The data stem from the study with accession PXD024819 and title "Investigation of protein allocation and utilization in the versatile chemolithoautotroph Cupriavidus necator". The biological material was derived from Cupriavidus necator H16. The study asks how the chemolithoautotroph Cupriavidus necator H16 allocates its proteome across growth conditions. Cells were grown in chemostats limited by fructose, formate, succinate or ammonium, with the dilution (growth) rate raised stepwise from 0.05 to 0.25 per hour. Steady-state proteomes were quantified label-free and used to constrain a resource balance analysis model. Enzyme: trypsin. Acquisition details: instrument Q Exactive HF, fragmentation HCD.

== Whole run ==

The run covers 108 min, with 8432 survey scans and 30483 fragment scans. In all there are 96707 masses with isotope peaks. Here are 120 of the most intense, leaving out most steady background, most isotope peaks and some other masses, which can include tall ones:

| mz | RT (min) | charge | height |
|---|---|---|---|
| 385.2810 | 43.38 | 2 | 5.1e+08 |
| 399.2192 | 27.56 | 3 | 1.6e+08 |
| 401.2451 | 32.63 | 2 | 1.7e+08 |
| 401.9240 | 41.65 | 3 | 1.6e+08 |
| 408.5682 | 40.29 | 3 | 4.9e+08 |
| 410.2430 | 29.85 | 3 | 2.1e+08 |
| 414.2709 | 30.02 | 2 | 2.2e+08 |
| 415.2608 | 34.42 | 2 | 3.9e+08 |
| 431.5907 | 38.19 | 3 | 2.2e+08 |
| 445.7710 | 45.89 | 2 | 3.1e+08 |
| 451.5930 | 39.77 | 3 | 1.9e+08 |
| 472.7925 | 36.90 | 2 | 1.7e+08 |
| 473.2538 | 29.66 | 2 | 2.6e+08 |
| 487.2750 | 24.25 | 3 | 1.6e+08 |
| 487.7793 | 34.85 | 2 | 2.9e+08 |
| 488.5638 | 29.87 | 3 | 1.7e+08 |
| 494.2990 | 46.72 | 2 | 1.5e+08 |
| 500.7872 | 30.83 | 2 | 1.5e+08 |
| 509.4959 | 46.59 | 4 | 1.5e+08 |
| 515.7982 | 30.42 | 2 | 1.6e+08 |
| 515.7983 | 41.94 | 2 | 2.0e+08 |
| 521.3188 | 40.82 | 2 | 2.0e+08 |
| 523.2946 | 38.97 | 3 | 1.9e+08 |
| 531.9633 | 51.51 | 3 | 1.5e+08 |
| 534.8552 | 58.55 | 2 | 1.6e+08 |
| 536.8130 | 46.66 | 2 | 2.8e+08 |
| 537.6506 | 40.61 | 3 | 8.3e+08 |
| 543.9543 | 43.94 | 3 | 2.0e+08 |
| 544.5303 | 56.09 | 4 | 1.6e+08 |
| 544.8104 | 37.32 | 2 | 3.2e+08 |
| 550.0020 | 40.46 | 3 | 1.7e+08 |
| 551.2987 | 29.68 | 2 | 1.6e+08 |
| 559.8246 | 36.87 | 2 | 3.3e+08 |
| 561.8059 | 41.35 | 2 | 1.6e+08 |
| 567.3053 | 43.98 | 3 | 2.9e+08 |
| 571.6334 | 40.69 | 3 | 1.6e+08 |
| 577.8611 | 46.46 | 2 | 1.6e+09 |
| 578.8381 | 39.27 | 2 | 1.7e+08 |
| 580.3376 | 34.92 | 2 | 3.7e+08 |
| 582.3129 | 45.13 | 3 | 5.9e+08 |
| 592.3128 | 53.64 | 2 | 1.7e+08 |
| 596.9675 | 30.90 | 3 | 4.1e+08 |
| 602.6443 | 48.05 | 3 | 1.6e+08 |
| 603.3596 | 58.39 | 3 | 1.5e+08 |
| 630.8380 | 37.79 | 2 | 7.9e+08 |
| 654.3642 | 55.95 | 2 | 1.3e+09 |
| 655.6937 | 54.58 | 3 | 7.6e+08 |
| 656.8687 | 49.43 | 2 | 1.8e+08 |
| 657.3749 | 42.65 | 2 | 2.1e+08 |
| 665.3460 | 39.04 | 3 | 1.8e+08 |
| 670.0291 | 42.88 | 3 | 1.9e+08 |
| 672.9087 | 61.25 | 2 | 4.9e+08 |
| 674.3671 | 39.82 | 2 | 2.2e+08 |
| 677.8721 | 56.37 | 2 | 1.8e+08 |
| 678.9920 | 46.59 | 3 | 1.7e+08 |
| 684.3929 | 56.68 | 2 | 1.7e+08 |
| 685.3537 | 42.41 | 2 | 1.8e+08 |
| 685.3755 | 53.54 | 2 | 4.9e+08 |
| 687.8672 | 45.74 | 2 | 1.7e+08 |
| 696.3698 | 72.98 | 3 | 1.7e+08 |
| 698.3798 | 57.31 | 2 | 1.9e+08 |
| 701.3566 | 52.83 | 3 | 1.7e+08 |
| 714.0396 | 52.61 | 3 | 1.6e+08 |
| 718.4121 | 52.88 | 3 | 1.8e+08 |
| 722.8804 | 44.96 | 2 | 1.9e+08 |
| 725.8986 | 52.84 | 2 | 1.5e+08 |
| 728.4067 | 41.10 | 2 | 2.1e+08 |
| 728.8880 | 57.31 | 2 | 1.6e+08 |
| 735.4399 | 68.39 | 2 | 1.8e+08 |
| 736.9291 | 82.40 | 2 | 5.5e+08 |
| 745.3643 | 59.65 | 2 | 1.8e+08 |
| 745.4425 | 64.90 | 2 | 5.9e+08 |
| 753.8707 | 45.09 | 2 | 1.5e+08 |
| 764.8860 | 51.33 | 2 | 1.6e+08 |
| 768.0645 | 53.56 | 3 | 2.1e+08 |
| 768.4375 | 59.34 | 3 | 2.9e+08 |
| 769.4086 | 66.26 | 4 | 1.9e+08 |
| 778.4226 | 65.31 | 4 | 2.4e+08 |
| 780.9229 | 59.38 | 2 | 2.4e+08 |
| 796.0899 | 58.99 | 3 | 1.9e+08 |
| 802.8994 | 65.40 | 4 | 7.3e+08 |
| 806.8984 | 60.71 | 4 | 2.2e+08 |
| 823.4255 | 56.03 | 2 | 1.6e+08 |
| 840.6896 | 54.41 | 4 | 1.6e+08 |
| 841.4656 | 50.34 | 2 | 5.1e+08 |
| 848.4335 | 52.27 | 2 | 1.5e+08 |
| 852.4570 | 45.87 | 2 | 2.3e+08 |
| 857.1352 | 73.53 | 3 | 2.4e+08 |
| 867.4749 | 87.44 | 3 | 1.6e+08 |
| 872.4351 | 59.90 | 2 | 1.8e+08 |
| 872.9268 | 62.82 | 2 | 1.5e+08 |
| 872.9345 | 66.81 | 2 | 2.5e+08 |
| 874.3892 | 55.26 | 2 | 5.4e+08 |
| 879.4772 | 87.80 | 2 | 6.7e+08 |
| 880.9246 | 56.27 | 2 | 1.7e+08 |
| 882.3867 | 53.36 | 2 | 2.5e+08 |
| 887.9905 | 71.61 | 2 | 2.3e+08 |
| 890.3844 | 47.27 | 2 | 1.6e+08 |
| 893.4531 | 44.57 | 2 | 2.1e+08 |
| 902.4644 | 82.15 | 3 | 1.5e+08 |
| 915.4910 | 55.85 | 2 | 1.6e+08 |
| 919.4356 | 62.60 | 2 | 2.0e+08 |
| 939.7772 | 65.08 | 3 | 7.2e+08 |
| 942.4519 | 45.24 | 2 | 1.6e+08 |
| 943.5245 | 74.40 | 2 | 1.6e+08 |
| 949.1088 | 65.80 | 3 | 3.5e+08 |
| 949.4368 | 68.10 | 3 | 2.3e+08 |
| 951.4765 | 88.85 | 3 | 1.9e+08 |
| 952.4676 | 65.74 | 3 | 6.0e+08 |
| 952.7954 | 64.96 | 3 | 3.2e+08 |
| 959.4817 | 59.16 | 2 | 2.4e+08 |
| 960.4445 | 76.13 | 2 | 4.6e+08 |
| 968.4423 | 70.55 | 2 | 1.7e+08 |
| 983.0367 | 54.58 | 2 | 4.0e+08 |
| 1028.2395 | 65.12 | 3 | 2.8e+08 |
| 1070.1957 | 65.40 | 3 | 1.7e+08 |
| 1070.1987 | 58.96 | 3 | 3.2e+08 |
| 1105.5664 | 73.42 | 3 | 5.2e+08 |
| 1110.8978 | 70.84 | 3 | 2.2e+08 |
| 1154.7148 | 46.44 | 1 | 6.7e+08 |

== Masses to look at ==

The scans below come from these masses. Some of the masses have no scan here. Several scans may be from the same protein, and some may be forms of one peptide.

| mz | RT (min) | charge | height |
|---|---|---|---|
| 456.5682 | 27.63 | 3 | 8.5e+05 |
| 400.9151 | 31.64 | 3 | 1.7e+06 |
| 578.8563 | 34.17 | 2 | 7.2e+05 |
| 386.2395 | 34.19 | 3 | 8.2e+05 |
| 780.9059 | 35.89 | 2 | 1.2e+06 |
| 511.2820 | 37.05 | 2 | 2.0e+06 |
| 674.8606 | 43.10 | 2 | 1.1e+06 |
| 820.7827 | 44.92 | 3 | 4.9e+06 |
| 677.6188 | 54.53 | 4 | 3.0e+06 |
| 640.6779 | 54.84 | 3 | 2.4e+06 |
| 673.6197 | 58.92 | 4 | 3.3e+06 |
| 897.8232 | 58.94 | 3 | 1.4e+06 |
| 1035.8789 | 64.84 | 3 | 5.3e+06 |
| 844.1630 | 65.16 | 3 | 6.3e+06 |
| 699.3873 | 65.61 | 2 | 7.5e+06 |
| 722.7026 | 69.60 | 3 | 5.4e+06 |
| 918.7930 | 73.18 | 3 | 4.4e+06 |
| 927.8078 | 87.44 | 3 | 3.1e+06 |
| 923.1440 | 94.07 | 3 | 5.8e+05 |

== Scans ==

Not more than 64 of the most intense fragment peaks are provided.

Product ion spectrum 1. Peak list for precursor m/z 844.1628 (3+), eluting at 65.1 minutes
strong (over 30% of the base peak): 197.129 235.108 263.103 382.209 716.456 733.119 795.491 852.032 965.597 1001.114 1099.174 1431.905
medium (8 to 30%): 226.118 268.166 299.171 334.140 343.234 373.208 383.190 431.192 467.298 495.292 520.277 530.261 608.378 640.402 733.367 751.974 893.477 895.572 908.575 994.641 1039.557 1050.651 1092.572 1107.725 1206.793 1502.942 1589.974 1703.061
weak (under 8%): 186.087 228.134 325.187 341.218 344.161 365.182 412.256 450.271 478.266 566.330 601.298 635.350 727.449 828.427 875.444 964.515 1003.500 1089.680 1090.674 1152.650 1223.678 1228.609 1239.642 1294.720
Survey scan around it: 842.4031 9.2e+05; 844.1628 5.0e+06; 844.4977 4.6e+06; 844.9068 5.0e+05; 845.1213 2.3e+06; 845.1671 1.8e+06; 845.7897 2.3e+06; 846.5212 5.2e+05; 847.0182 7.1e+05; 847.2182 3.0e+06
Peak identities: y3 +PVK = 343.234 | y6 +PSL = 640.402 | y8 +VR = 895.572 | y9 +V = 994.641 | y10 +L = 1107.725 | y11 +V = 1206.793 | y13 +PQ = 1431.905 | y13^2 = 716.456 | y14 +A = 1502.942 | y14^2 = 751.974 | y15 +S = 1589.974 | y15^2 = 795.491 | y16 +L = 1703.061 | y16^2 = 852.032 | y17^2 +I = 908.575 | y18^2 +N = 965.597 | y19^2 +A = 1001.114 | y20^2 +V = 1050.651 | y21^2 +P = 1099.174 | y21^3 = 733.119 | b2 +DF = 263.103 | b3 +A = 334.140 | b4 +P = 431.192 | b5 +V = 530.261 | b6 +A = 601.298 | b8 +NI = 828.427 | a2 = 235.108 | int(AN) = 186.087 | int(PV) = 197.129 | int(PQ) = 226.118 | int(NI) = 228.134 | int(APV) = 268.166 | int(ANI) = 299.171 | int(PQV) = 325.187 | int(NIL) = 341.218 | int(PVAN) = 382.209 | int(ANIL) = 412.256 | int(PVANI) = 495.292 | int(PVANIL) = 608.378
Matches:
1) DFAPVANILSAPQVLVVRPSLPVK (prob. 0.99)
Probably co-isolated: LILSGFHEAALAAFGAAPYIFPEK, charge 3, m/z 845.12; its peaks: y3 = 373.208 | y4 = 520.277 | y7 = 893.477 | y8 = 964.515 | b10 = 1039.557 | y10 = 1092.572 | b12 = 1223.678 | y11 = 1239.642 | b13 = 1294.720

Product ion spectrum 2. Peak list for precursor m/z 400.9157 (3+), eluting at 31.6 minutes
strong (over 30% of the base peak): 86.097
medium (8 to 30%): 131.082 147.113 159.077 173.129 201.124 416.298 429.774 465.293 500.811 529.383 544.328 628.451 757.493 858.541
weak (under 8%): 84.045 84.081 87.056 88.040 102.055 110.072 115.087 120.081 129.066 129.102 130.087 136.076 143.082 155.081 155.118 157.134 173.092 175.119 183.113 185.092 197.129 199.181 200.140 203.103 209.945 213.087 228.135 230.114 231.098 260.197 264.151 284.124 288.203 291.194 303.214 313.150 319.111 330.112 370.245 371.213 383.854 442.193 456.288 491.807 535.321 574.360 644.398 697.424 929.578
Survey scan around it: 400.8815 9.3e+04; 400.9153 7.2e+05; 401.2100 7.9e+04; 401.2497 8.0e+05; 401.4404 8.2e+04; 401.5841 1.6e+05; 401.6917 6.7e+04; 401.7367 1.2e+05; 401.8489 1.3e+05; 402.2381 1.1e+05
Peak identities: y1 +K = 147.113 | y2 +R = 303.214 | y3 +L = 416.298 | y4 +L = 529.383 | y5 +V = 628.451 | y6 +E = 757.493 | y7 +T = 858.541 | y7^2 = 429.774 | y8 +A = 929.578 | y8^2 = 465.293 | y9^2 +A = 500.811 | y10^2 +S = 544.328 | b2 +LS = 201.124 | y1-H2O = 129.102 | y1-NH3 = 130.087 | y3-NH3^2 = 200.140 | y6-H2O^2 = 370.245 | y8-H2O^2 = 456.288 | y9-H2O^2 = 491.807 | y10-H2O^2 = 535.321 | b2-H2O = 183.113 | a2 = 173.129 | int(AA-CO) = 115.087 | int(SA-CO) = 131.082 | int(AA) = 143.082 | int(AT-H2O) = 155.081 | int(SA) = 159.077 | int(AT) = 173.092 | int(TE-CO) = 203.103 | int(TE-H2O) = 213.087 | int(SAA) = 230.114 | int(TE) = 231.098 | E-H2O immonium = 84.045 | K-NH3 immonium = 84.081 | L/I immonium = 86.097 | E immonium = 102.055
Matches:
1) LSAATEVLLRK (prob. 0.99)

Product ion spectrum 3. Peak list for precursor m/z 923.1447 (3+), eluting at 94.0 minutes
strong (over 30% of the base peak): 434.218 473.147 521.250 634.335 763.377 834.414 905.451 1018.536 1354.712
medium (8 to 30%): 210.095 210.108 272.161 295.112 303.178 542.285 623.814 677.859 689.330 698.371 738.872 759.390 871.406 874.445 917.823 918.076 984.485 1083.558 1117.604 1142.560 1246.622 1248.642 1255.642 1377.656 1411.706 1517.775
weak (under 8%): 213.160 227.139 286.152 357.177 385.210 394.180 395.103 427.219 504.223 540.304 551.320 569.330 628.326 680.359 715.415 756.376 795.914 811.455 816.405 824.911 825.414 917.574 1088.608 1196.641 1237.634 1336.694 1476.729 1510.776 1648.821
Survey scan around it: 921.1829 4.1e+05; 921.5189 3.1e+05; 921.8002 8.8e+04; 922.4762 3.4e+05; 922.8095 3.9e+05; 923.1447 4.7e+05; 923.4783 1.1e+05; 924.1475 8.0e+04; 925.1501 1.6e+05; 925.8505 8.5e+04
Peak identities: y2 +QR = 303.178 | y3 +M = 434.218 | y4 +S = 521.250 | y5 +I = 634.335 | y6 +E = 763.377 | y7 +A = 834.414 | y8 +A = 905.451 | y9 +L = 1018.536 | y10 +V = 1117.604 | y11 +M = 1248.642 | y12 +Y = 1411.706 | y13 +V = 1510.776 | b3 +SAL = 272.161 | b6 +PSL = 569.330 | b7 +E = 698.371 | b8 +L = 811.455 | b11 +TDD = 1142.560 | b12 +I = 1255.642 | b13 +V = 1354.712 | b14 +Y = 1517.775 | b15 +M = 1648.821 | y2-NH3 = 286.152 | y4-NH3 = 504.223 | y7-H2O = 816.405 | b6-H2O = 551.320 | b7-H2O = 680.359 | b12-H2O = 1237.634 | b13-H2O = 1336.694 | int(IV) = 213.160 | int(YM) = 295.112 | int(LAAE) = 385.210 | int(VYM) = 394.180 | int(PSLE) = 427.219 | int(PSLEL) = 540.304
Matches:
1) SALPSLELTDDIVYMVLAAEISMQR isolated at M+2 (prob. 0.99)

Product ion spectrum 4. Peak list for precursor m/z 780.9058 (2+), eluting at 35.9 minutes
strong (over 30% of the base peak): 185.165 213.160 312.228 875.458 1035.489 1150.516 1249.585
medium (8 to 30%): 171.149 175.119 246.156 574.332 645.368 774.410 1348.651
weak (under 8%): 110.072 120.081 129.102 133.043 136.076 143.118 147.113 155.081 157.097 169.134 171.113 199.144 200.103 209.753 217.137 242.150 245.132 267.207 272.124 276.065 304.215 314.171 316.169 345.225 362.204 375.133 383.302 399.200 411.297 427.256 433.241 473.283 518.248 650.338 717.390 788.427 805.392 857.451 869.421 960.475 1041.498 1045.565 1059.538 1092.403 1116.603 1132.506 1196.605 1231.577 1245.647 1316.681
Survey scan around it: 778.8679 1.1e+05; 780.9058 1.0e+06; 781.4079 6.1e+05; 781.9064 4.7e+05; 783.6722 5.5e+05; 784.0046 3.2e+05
Peak identities: y1 +R = 175.119 | y2 +A = 246.156 | y3 +V = 345.225 | y4 +Q = 473.283 | y5 +T = 574.332 | y6 +A = 645.368 | y7 +E = 774.410 | y8 +T = 875.458 | y9 +C(cam) = 1035.489 | y9^2 = 518.248 | y10 +D = 1150.516 | y11 +V = 1249.585 | y12 +V = 1348.651 | b2 +VL = 213.160 | b3 +V = 312.228 | b4 +V = 411.297 | y8-H2O = 857.451 | y10-H2O = 1132.506 | y11-H2O = 1231.577 | a2 = 185.165 | a4 = 383.302 | int(VA-CO) = 143.118 | int(VA) = 171.113 | int(VV-CO) = 171.149 | int(VV) = 199.144 | int(DC(cam)) = 276.065 | int(VVD) = 314.171 | int(VDC(cam)) = 375.133 | int(LVVD) = 427.256 | C(cam) immonium = 133.043
Matches:
1) VLVVDC(cam)TEATQVAR (prob. 0.99)

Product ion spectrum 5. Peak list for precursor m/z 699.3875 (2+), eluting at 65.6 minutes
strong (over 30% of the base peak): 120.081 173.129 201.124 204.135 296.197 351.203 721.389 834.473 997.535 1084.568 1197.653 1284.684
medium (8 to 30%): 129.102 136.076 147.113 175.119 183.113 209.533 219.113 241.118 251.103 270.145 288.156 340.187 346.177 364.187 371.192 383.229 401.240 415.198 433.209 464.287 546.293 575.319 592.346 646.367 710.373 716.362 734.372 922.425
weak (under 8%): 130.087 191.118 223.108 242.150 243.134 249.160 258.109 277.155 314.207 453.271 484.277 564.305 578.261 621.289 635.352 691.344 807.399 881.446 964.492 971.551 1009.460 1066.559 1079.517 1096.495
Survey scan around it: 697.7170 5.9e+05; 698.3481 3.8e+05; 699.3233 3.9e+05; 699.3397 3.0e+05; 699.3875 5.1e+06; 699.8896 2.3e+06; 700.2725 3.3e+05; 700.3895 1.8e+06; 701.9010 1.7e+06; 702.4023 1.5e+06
Peak identities: y1 +K = 147.113 | y2 +G = 204.135 | y3 +F = 351.203 | y4 +L = 464.287 | y5 +Q = 592.346 | y6 +E = 721.389 | y7 +L = 834.473 | y8 +Y = 997.535 | y9 +S = 1084.568 | y10 +L = 1197.653 | y11 +S = 1284.684 | b2 +IS = 201.124 | b3 +L = 314.207 | b4 +S = 401.240 | b5 +Y = 564.305 | y1-H2O = 129.102 | y1-NH3 = 130.087 | y5-NH3 = 575.319 | y9-H2O = 1066.559 | b2-H2O = 183.113 | b3-H2O = 296.197 | b4-H2O = 383.229 | b5-H2O = 546.293 | a2 = 173.129 | int(SY-CO) = 223.108 | int(QL) = 242.150 | int(LE) = 243.134 | int(YL-CO) = 249.160 | int(SY) = 251.103 | int(EQ) = 258.109 | int(SLS-H2O) = 270.145 | int(YL) = 277.155 | int(SLS) = 288.156 | int(LSY-H2O) = 346.177 | int(LSY) = 364.187 | int(LEQ) = 371.192 | int(LEQL) = 484.277 | F immonium = 120.081 | Y immonium = 136.076
Matches:
1) ISLSYLEQLFGK (prob. 0.99)

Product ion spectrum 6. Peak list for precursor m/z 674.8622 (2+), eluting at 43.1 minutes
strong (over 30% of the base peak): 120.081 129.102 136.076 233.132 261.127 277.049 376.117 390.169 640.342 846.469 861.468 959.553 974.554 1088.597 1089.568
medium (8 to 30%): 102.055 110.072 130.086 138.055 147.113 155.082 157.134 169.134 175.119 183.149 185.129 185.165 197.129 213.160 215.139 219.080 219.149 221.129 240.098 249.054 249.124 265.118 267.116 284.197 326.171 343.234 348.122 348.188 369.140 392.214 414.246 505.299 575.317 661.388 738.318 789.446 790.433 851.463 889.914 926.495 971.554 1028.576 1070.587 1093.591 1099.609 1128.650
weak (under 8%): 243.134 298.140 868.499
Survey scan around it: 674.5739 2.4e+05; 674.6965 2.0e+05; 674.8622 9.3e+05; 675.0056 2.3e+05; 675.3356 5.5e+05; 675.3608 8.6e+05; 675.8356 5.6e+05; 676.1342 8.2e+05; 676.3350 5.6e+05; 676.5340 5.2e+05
Peak identities: y1 +K = 147.113 | y4 +GSG = 348.188 | y7 +GGI = 575.317 | y9 +LT = 789.446 | y10 +G = 846.469 | y11 +I = 959.553 | y12 +E = 1088.597 | b2 +M(ox)L = 261.127 | b3 +E = 390.169 | y1-H2O = 129.102 | y1-NH3 = 130.086 | y12-H2O = 1070.587 | b2-CH4SO = 197.129 | b3-CH4SO = 326.171 | a2 = 233.132 | int(IGL) = 284.197 | E immonium = 102.055
Matches:
1) M(ox)LEIGLTGGIGSGK (prob. 0.99)

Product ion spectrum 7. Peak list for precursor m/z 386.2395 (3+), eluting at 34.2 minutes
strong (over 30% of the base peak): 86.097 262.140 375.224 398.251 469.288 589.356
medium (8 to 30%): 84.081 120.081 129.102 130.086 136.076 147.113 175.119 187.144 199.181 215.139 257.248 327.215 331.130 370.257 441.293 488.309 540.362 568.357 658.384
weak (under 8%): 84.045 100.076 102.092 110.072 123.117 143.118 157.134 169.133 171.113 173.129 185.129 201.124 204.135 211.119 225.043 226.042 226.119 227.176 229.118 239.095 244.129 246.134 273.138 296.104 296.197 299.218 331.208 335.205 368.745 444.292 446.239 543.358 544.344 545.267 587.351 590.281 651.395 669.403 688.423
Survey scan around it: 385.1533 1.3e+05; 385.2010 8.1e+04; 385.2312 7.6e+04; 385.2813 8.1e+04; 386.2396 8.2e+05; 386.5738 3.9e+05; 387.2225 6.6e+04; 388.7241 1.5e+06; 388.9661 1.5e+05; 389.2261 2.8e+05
Peak identities: y1 +K = 147.113 | y2 +D = 262.140 | y3 +I = 375.224 | y4 +L = 488.309 | y5 +T = 589.356 | y6 +V = 688.423 | b3 +RGL = 327.215 | b4 +A = 398.251 | b5 +A = 469.288 | b6 +V = 568.357 | b7 +T = 669.403 | b7^2 = 335.205 | y1-H2O = 129.102 | y1-NH3 = 130.086 | y2-H2O = 244.129 | b7-H2O = 651.395 | a3 = 299.218 | a4 = 370.257 | a5 = 441.293 | a6 = 540.362 | int(GL-CO) = 143.118 | int(LA-CO) = 157.134 | int(GL) = 171.113 | int(VT-CO) = 173.129 | int(LA) = 185.129 | int(TL-CO) = 187.144 | int(LI-CO) = 199.181 | int(VT) = 201.124 | int(TL) = 215.139 | int(LI) = 227.176 | int(ID) = 229.118 | K-NH3 immonium = 84.081 | L/I immonium = 86.097
Matches:
1) RGLAAVTLIDK (prob. 0.99)

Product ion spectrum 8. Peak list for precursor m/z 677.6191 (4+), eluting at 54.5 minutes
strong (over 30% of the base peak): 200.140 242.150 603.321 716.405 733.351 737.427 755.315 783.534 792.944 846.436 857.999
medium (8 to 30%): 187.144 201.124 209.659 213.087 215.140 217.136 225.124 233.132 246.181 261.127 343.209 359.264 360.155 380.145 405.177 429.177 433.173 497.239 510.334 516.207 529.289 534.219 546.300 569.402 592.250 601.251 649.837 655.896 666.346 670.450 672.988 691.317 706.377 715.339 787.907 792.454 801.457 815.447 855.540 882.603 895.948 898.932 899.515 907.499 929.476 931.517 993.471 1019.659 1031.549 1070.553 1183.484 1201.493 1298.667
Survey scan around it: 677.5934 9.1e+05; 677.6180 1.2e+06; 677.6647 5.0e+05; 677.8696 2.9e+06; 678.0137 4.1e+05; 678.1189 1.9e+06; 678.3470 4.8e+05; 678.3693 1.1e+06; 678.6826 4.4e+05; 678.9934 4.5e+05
Peak identities: y2 +VK = 246.181 | y3 +L = 359.264 | y5 +PL = 569.402 | y6 +T = 670.450 | y7 +I = 783.534 | y8 +V = 882.603 | y9 +H = 1019.659 | y9^2 = 510.334 | y12^2 +SGF = 655.896 | y13^2 +Y = 737.427 | y14^2 +Q = 801.457 | y15^2 +L = 857.999 | y16^2 +M(ox) = 931.517 | b2 +AK = 200.140 | b7 = 733.351 | b8 +L = 846.436 | b9 +M(ox) = 993.471 | b9^2 = 497.239 | y14-H2O^2 = 792.454 | y14-NH3^2 = 792.944 | y16-CH4SO^2 = 899.515 | b7-H2O = 715.339 | b9-CH4SO = 929.476 | int(PDGY) = 433.173 | int(PDGYT) = 534.219
Matches:
1) AKPDGYTLM(ox)LQYSGFHVITPLLVK (prob. 0.99)

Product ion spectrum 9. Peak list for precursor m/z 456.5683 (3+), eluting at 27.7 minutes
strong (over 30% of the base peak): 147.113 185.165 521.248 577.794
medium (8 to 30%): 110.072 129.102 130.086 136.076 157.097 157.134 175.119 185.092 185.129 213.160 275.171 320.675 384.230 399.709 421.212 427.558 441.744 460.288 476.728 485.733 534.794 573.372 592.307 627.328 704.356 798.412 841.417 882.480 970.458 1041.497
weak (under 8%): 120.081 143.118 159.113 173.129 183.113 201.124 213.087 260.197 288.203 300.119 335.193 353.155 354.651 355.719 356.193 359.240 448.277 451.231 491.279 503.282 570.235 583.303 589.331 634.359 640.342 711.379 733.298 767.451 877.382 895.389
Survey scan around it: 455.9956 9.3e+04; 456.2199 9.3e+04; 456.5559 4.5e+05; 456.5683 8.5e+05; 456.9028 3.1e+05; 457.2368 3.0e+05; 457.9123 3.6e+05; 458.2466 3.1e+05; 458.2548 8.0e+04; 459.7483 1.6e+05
Peak identities: y1 +R = 175.119 | y3 +LA = 359.240 | y4 +T = 460.288 | y5 +I = 573.372 | y6^2 +H = 355.719 | y7 +G = 767.451 | y7^2 = 384.230 | y8 +N(deam) = 882.480 | y8^2 = 441.744 | y9^2 +V = 491.279 | y10^2 +S = 534.794 | y11^2 +D = 592.307 | y12^3 +P = 427.558 | b2 +SP = 185.092 | b3 +D = 300.119 | y11-H2O^2 = 583.303 | a2 = 157.097 | H immonium = 110.072
Matches:
1) SPDSVN(deam)GHITLAR (prob. 0.99)

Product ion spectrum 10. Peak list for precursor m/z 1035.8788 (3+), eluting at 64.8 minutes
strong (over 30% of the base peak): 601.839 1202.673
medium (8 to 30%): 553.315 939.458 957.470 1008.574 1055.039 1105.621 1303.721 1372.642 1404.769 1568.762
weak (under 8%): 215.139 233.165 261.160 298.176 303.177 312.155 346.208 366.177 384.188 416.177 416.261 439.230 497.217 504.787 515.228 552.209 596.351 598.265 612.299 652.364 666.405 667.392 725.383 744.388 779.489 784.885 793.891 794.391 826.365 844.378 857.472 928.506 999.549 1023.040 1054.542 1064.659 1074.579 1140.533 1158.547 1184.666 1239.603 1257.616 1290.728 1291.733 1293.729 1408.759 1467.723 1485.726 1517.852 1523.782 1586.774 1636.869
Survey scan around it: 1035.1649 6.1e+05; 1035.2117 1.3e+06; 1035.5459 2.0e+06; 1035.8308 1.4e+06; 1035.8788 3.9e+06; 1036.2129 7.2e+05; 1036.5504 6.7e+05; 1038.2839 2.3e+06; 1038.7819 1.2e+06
Peak identities: y4 = 346.208 | y6 +HI = 596.351 | y7 +A = 667.392 | y10 +PLM = 1008.574 | y10^2 = 504.787 | y11 +P = 1105.621 | y11^2 = 553.315 | y12 +P = 1202.673 | y12^2 = 601.839 | y13 +T = 1303.721 | y13^2 = 652.364 | y14 +T = 1404.769 | y15 +I = 1517.852 | b5 = 384.188 | b6 +M = 515.228 | b10 = 957.470 | b13 +GGS = 1158.547 | b14 +V = 1257.616 | b15 +D = 1372.642 | b16 +L = 1485.726 | b17 +T = 1586.774 | b5-H2O = 366.177 | b6-H2O = 497.217 | b7-H2O = 598.265 | b10-H2O = 939.458 | b13-H2O = 1140.533 | b14-H2O = 1239.603 | b16-H2O = 1467.723 | b17-H2O = 1568.762 | int(LT) = 215.139
Matches:
1) GTGPAMTDLLGGSVDLTITTPPPLMAHIAAGK isolated at M+2 (prob. 0.99)

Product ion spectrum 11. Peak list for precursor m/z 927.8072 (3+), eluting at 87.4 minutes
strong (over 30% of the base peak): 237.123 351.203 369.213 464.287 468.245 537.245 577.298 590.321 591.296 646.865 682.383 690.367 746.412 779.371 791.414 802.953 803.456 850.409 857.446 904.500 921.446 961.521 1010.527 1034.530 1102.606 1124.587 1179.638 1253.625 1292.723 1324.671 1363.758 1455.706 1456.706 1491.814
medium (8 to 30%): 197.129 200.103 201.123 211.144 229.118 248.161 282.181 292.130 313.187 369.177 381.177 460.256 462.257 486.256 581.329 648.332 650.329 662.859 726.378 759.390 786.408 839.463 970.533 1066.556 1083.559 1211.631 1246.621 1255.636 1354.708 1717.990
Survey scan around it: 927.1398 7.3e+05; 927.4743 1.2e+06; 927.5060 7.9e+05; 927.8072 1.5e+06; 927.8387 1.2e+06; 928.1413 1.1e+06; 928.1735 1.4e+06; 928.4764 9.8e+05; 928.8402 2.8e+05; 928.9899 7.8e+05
Peak identities: y4 = 537.245 | y5 +I = 650.329 | y6 +E = 779.371 | y7 +A = 850.409 | y8 +A = 921.446 | y9 +L = 1034.530 | b4 = 369.213 | b12 = 1255.636 | b13 +V = 1354.708 | y7-CH4SO = 786.408 | y8-CH4SO = 857.446 | y9-CH4SO = 970.533 | y11-H2O = 1246.621 | b4-H2O = 351.203
Matches:
1) SALPSLELTDDIVYMVLAAEISM(ox)QR (prob. 0.90)

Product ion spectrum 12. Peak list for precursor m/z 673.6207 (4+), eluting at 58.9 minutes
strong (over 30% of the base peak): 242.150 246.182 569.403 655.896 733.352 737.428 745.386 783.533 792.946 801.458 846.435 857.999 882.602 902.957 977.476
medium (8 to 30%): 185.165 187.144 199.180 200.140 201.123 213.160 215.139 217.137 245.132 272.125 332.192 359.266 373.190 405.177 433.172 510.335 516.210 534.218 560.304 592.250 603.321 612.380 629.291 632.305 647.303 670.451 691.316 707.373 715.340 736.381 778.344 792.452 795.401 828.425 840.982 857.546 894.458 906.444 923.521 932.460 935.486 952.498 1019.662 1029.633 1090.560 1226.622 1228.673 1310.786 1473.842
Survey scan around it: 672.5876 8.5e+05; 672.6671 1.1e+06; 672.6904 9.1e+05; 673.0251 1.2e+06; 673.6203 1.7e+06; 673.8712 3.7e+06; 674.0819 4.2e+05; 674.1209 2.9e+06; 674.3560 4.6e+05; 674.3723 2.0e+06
Relative to scan 8, this peptide measures about 15.99 Da lighter. The peaks in common include scan 8's y7, y8, y9, y9^2, y12^2, y13^2, y14^2 and y15^2. Moved by the same mass, divided by the ion's charge: that scan's b9 to 977.476, y16^2 to 923.521.
Peak identities: y2 +VK = 246.182 | y3 +L = 359.266 | y5 +PL = 569.403 | y6 +T = 670.451 | y7 +I = 783.533 | y8 +V = 882.602 | y9 +H = 1019.662 | y9^2 = 510.335 | y11^2 +GF = 612.380 | y12 +S = 1310.786 | y12^2 = 655.896 | y13 +Y = 1473.842 | y13^2 = 737.428 | y14^2 +Q = 801.458 | y15^2 +L = 857.999 | y16^2 +M = 923.521 | b2 +AK = 200.140 | b6 = 632.305 | b7 +T = 733.352 | b8 +L = 846.435 | b9 +M = 977.476 | b10 +L = 1090.560 | y14-H2O^2 = 792.452 | y14-NH3^2 = 792.946 | b7-H2O = 715.340 | b8-H2O = 828.425 | int(VI-CO) = 185.165 | int(TL-CO) = 187.144 | int(VI) = 213.160 | int(TL) = 215.139 | int(LM-CO) = 217.137 | int(LQ) = 242.150 | int(LM) = 245.132 | int(MLQ) = 373.190 | int(PDGY) = 433.172 | int(PDGYT) = 534.218 | int(PDGYTL) = 647.303
Matches:
1) AKPDGYTLMLQYSGFHVITPLLVK (prob. 0.99)

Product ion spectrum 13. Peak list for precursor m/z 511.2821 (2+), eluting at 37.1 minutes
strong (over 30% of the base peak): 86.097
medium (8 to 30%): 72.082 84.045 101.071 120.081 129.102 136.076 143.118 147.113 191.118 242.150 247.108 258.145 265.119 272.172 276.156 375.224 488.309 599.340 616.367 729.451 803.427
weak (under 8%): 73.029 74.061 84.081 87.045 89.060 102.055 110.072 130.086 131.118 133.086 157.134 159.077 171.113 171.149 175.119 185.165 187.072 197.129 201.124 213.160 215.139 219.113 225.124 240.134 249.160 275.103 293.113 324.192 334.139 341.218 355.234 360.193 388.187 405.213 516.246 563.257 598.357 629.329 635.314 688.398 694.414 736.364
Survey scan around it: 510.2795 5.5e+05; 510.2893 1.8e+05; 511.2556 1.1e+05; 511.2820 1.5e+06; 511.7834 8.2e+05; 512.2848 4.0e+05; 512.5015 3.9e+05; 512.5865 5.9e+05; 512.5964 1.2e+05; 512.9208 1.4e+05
Peak identities: y1 +K = 147.113 | y2 +E = 276.156 | y3 +V = 375.224 | y4 +L = 488.309 | y5 +Q = 616.367 | y6 +L = 729.451 | b2 +EY = 293.113 | y1-H2O = 129.102 | y1-NH3 = 130.086 | y2-H2O = 258.145 | y5-H2O = 598.357 | y5-NH3 = 599.340 | b2-H2O = 275.103 | b3-H2O = 388.187 | b4-H2O = 516.246 | b5-H2O = 629.329 | a1 = 102.055 | a2 = 265.119 | int(LV-CO) = 185.165 | int(LV) = 213.160 | int(LQ) = 242.150 | int(QLV) = 341.218 | int(LQL) = 355.234 | int(YLQ) = 405.213 | V immonium = 72.082 | E-H2O immonium = 84.045 | K-NH3 immonium = 84.081 | L/I immonium = 86.097 | Q immonium = 101.071 | Y immonium = 136.076
Matches:
1) EYLQLVEK (prob. 0.99)

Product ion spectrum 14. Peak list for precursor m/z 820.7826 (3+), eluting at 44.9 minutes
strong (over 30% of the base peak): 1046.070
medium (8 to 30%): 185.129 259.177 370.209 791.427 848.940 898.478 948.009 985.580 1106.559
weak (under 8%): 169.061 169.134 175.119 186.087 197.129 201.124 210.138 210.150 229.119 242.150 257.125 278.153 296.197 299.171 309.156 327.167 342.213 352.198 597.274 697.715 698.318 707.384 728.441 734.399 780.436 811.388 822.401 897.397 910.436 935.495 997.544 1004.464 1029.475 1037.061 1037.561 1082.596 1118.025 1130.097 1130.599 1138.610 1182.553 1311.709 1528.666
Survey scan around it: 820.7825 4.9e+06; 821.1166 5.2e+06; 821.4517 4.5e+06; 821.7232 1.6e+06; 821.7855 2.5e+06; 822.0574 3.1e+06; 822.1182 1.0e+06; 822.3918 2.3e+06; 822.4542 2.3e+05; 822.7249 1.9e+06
Peak identities: y1 +R = 175.119 | y7 = 728.441 | y10 +GSI = 985.580 | y14 = 1311.709 | y15^2 +R = 734.399 | y16^2 +N = 791.427 | y17^2 +D = 848.940 | y18^2 +V = 898.478 | y19^2 +V = 948.009 | y20^2 +V = 997.544 | y21^2 +P = 1046.070 | y23^2 +GQ = 1138.610 | b2 +AL = 185.129 | b3 +G = 242.150 | b4 +Q = 370.209 | y11-H2O = 1082.596 | y21-H2O^2 = 1037.061 | y21-NH3^2 = 1037.561 | y23-NH3^2 = 1130.097 | b4-H2O = 352.198 | a4 = 342.213 | int(PV-CO) = 169.134 | int(GQ) = 186.087 | int(PV) = 197.129 | int(SI) = 201.124 | int(PVV) = 296.197 | int(LGQ) = 299.171 | y23-NH3^2 13C = 1130.599
Matches:
1) ALGQPVVVDNRPGGN(deam)GSIAAQLVAR (prob. 0.90)

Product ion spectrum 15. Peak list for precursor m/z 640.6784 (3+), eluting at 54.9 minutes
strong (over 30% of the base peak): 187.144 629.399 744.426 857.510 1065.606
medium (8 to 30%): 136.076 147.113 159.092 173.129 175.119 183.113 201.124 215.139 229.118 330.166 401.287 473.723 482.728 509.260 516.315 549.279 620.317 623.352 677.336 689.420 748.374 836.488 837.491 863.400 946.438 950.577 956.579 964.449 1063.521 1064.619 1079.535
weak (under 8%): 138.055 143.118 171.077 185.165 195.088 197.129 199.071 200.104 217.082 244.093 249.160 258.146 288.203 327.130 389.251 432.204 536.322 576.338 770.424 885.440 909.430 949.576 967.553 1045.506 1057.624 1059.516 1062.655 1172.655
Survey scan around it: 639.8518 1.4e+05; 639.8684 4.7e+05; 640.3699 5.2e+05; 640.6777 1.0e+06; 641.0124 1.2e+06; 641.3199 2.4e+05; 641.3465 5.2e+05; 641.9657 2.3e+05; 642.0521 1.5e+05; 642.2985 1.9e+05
Peak identities: y1 +R = 175.119 | y2 +L = 288.203 | y3 +L = 401.287 | y4 +D = 516.315 | y5 +L = 629.399 | y6 +D = 744.426 | y7 +L = 857.510 | y8 +V = 956.579 | y9 +T = 1057.624 | y10 +D = 1172.655 | b2 +GH = 195.088 | b6 = 549.279 | b7 +A = 620.317 | b8 +G = 677.336 | b9 +A = 748.374 | b10 +D = 863.400 | b10^2 = 432.204 | b11 +T = 964.449 | b11^2 = 482.728 | b12 +V = 1063.521 | b8-H2O^2 = 330.166 | b11-H2O = 946.438 | b11-H2O^2 = 473.723 | b12-H2O = 1045.506 | int(SI-CO) = 173.129 | int(SI-H2O) = 183.113 | int(DT-H2O) = 199.071 | int(AGA) = 200.104 | int(SI) = 201.124 | int(DT) = 217.082 | int(LD) = 229.118 | int(GAD) = 244.093
Matches:
1) GHGPSIAGADTVLDLDLLR (prob. 0.99)
Probably co-isolated: TLDLFLQTSLK, charge 2, m/z 639.87; its peaks: y1 = 147.113 | b2 = 215.139 | y5 = 576.338 | y6 = 689.420 | y7 = 836.488 | y8 = 949.576

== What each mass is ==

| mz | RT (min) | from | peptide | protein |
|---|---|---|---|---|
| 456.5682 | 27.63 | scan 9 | SPDSVN(deam)GHITLAR | O-linked N-acetylglucosamine transferase OGT (Q0KEP5) |
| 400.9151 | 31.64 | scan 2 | LSAATEVLLRK | PHG414 |
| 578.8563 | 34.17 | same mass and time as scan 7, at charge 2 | RGLAAVTLIDK | PHG414 |
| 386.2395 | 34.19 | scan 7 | RGLAAVTLIDK | PHG414 |
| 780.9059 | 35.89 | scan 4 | VLVVDC(cam)TEATQVAR | coaE |
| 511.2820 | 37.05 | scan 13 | EYLQLVEK | O-linked N-acetylglucosamine transferase OGT (Q0KEP5) |
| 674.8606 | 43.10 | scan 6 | M(ox)LEIGLTGGIGSGK | coaE |
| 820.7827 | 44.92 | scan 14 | ALGQPVVVDNRPGGN(deam)GSIAAQLVAR | Probable extra-cytoplasmic solute receptor (Q0K942) |
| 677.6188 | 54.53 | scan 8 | AKPDGYTLM(ox)LQYSGFHVITPLLVK | Probable extra-cytoplasmic solute receptor (Q0K942) |
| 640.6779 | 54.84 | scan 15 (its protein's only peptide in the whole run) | GHGPSIAGADTVLDLDLLR | DUF1653 domain-containing protein (Q0KDK8) (rests on one peptide) |
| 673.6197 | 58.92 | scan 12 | AKPDGYTLMLQYSGFHVITPLLVK | Probable extra-cytoplasmic solute receptor (Q0K942) |
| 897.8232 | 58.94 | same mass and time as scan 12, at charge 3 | AKPDGYTLMLQYSGFHVITPLLVK | Probable extra-cytoplasmic solute receptor (Q0K942) |
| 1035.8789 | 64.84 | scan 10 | GTGPAMTDLLGGSVDLTITTPPPLMAHIAAGK isolated at M+2 | Probable extra-cytoplasmic solute receptor (Q0K942) |
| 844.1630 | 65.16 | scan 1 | DFAPVANILSAPQVLVVRPSLPVK | Probable extra-cytoplasmic solute receptor (Q0K942) |
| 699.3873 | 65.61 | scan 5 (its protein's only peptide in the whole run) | ISLSYLEQLFGK | iscR (rests on one peptide) |
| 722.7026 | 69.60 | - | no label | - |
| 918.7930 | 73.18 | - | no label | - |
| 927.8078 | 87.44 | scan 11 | SALPSLELTDDIVYMVLAAEISM(ox)QR | O-linked N-acetylglucosamine transferase OGT (Q0KEP5) |
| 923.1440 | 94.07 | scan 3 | SALPSLELTDDIVYMVLAAEISMQR isolated at M+2 | O-linked N-acetylglucosamine transferase OGT (Q0KEP5) |

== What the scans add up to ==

- Scans 1, 8, 10, 12 and 14: 4 peptides of Probable extra-cytoplasmic solute receptor (H16_A2384, Q0K942). These scans cover residues 72-120, 129-152 and 201-232 of its 338 residues.
- Scans 2 and 7: 2 peptides of NAD(P)/FAD-dependent oxidoreductase (PHG414, Q7WWS8). These scans cover residues 52-62 and 252-262 of its 459 residues.
- Scans 3, 9, 11 and 13: 3 peptides of O-linked N-acetylglucosamine transferase OGT (H16_A0376, Q0KEP5). These scans cover residues 99-123, 310-322 and 373-380 of its 651 residues.
- Scans 4 and 6: 2 peptides of Dephospho-CoA kinase (coaE, Q0K6N9). These scans cover residues 1-14 and 131-144 of its 208 residues.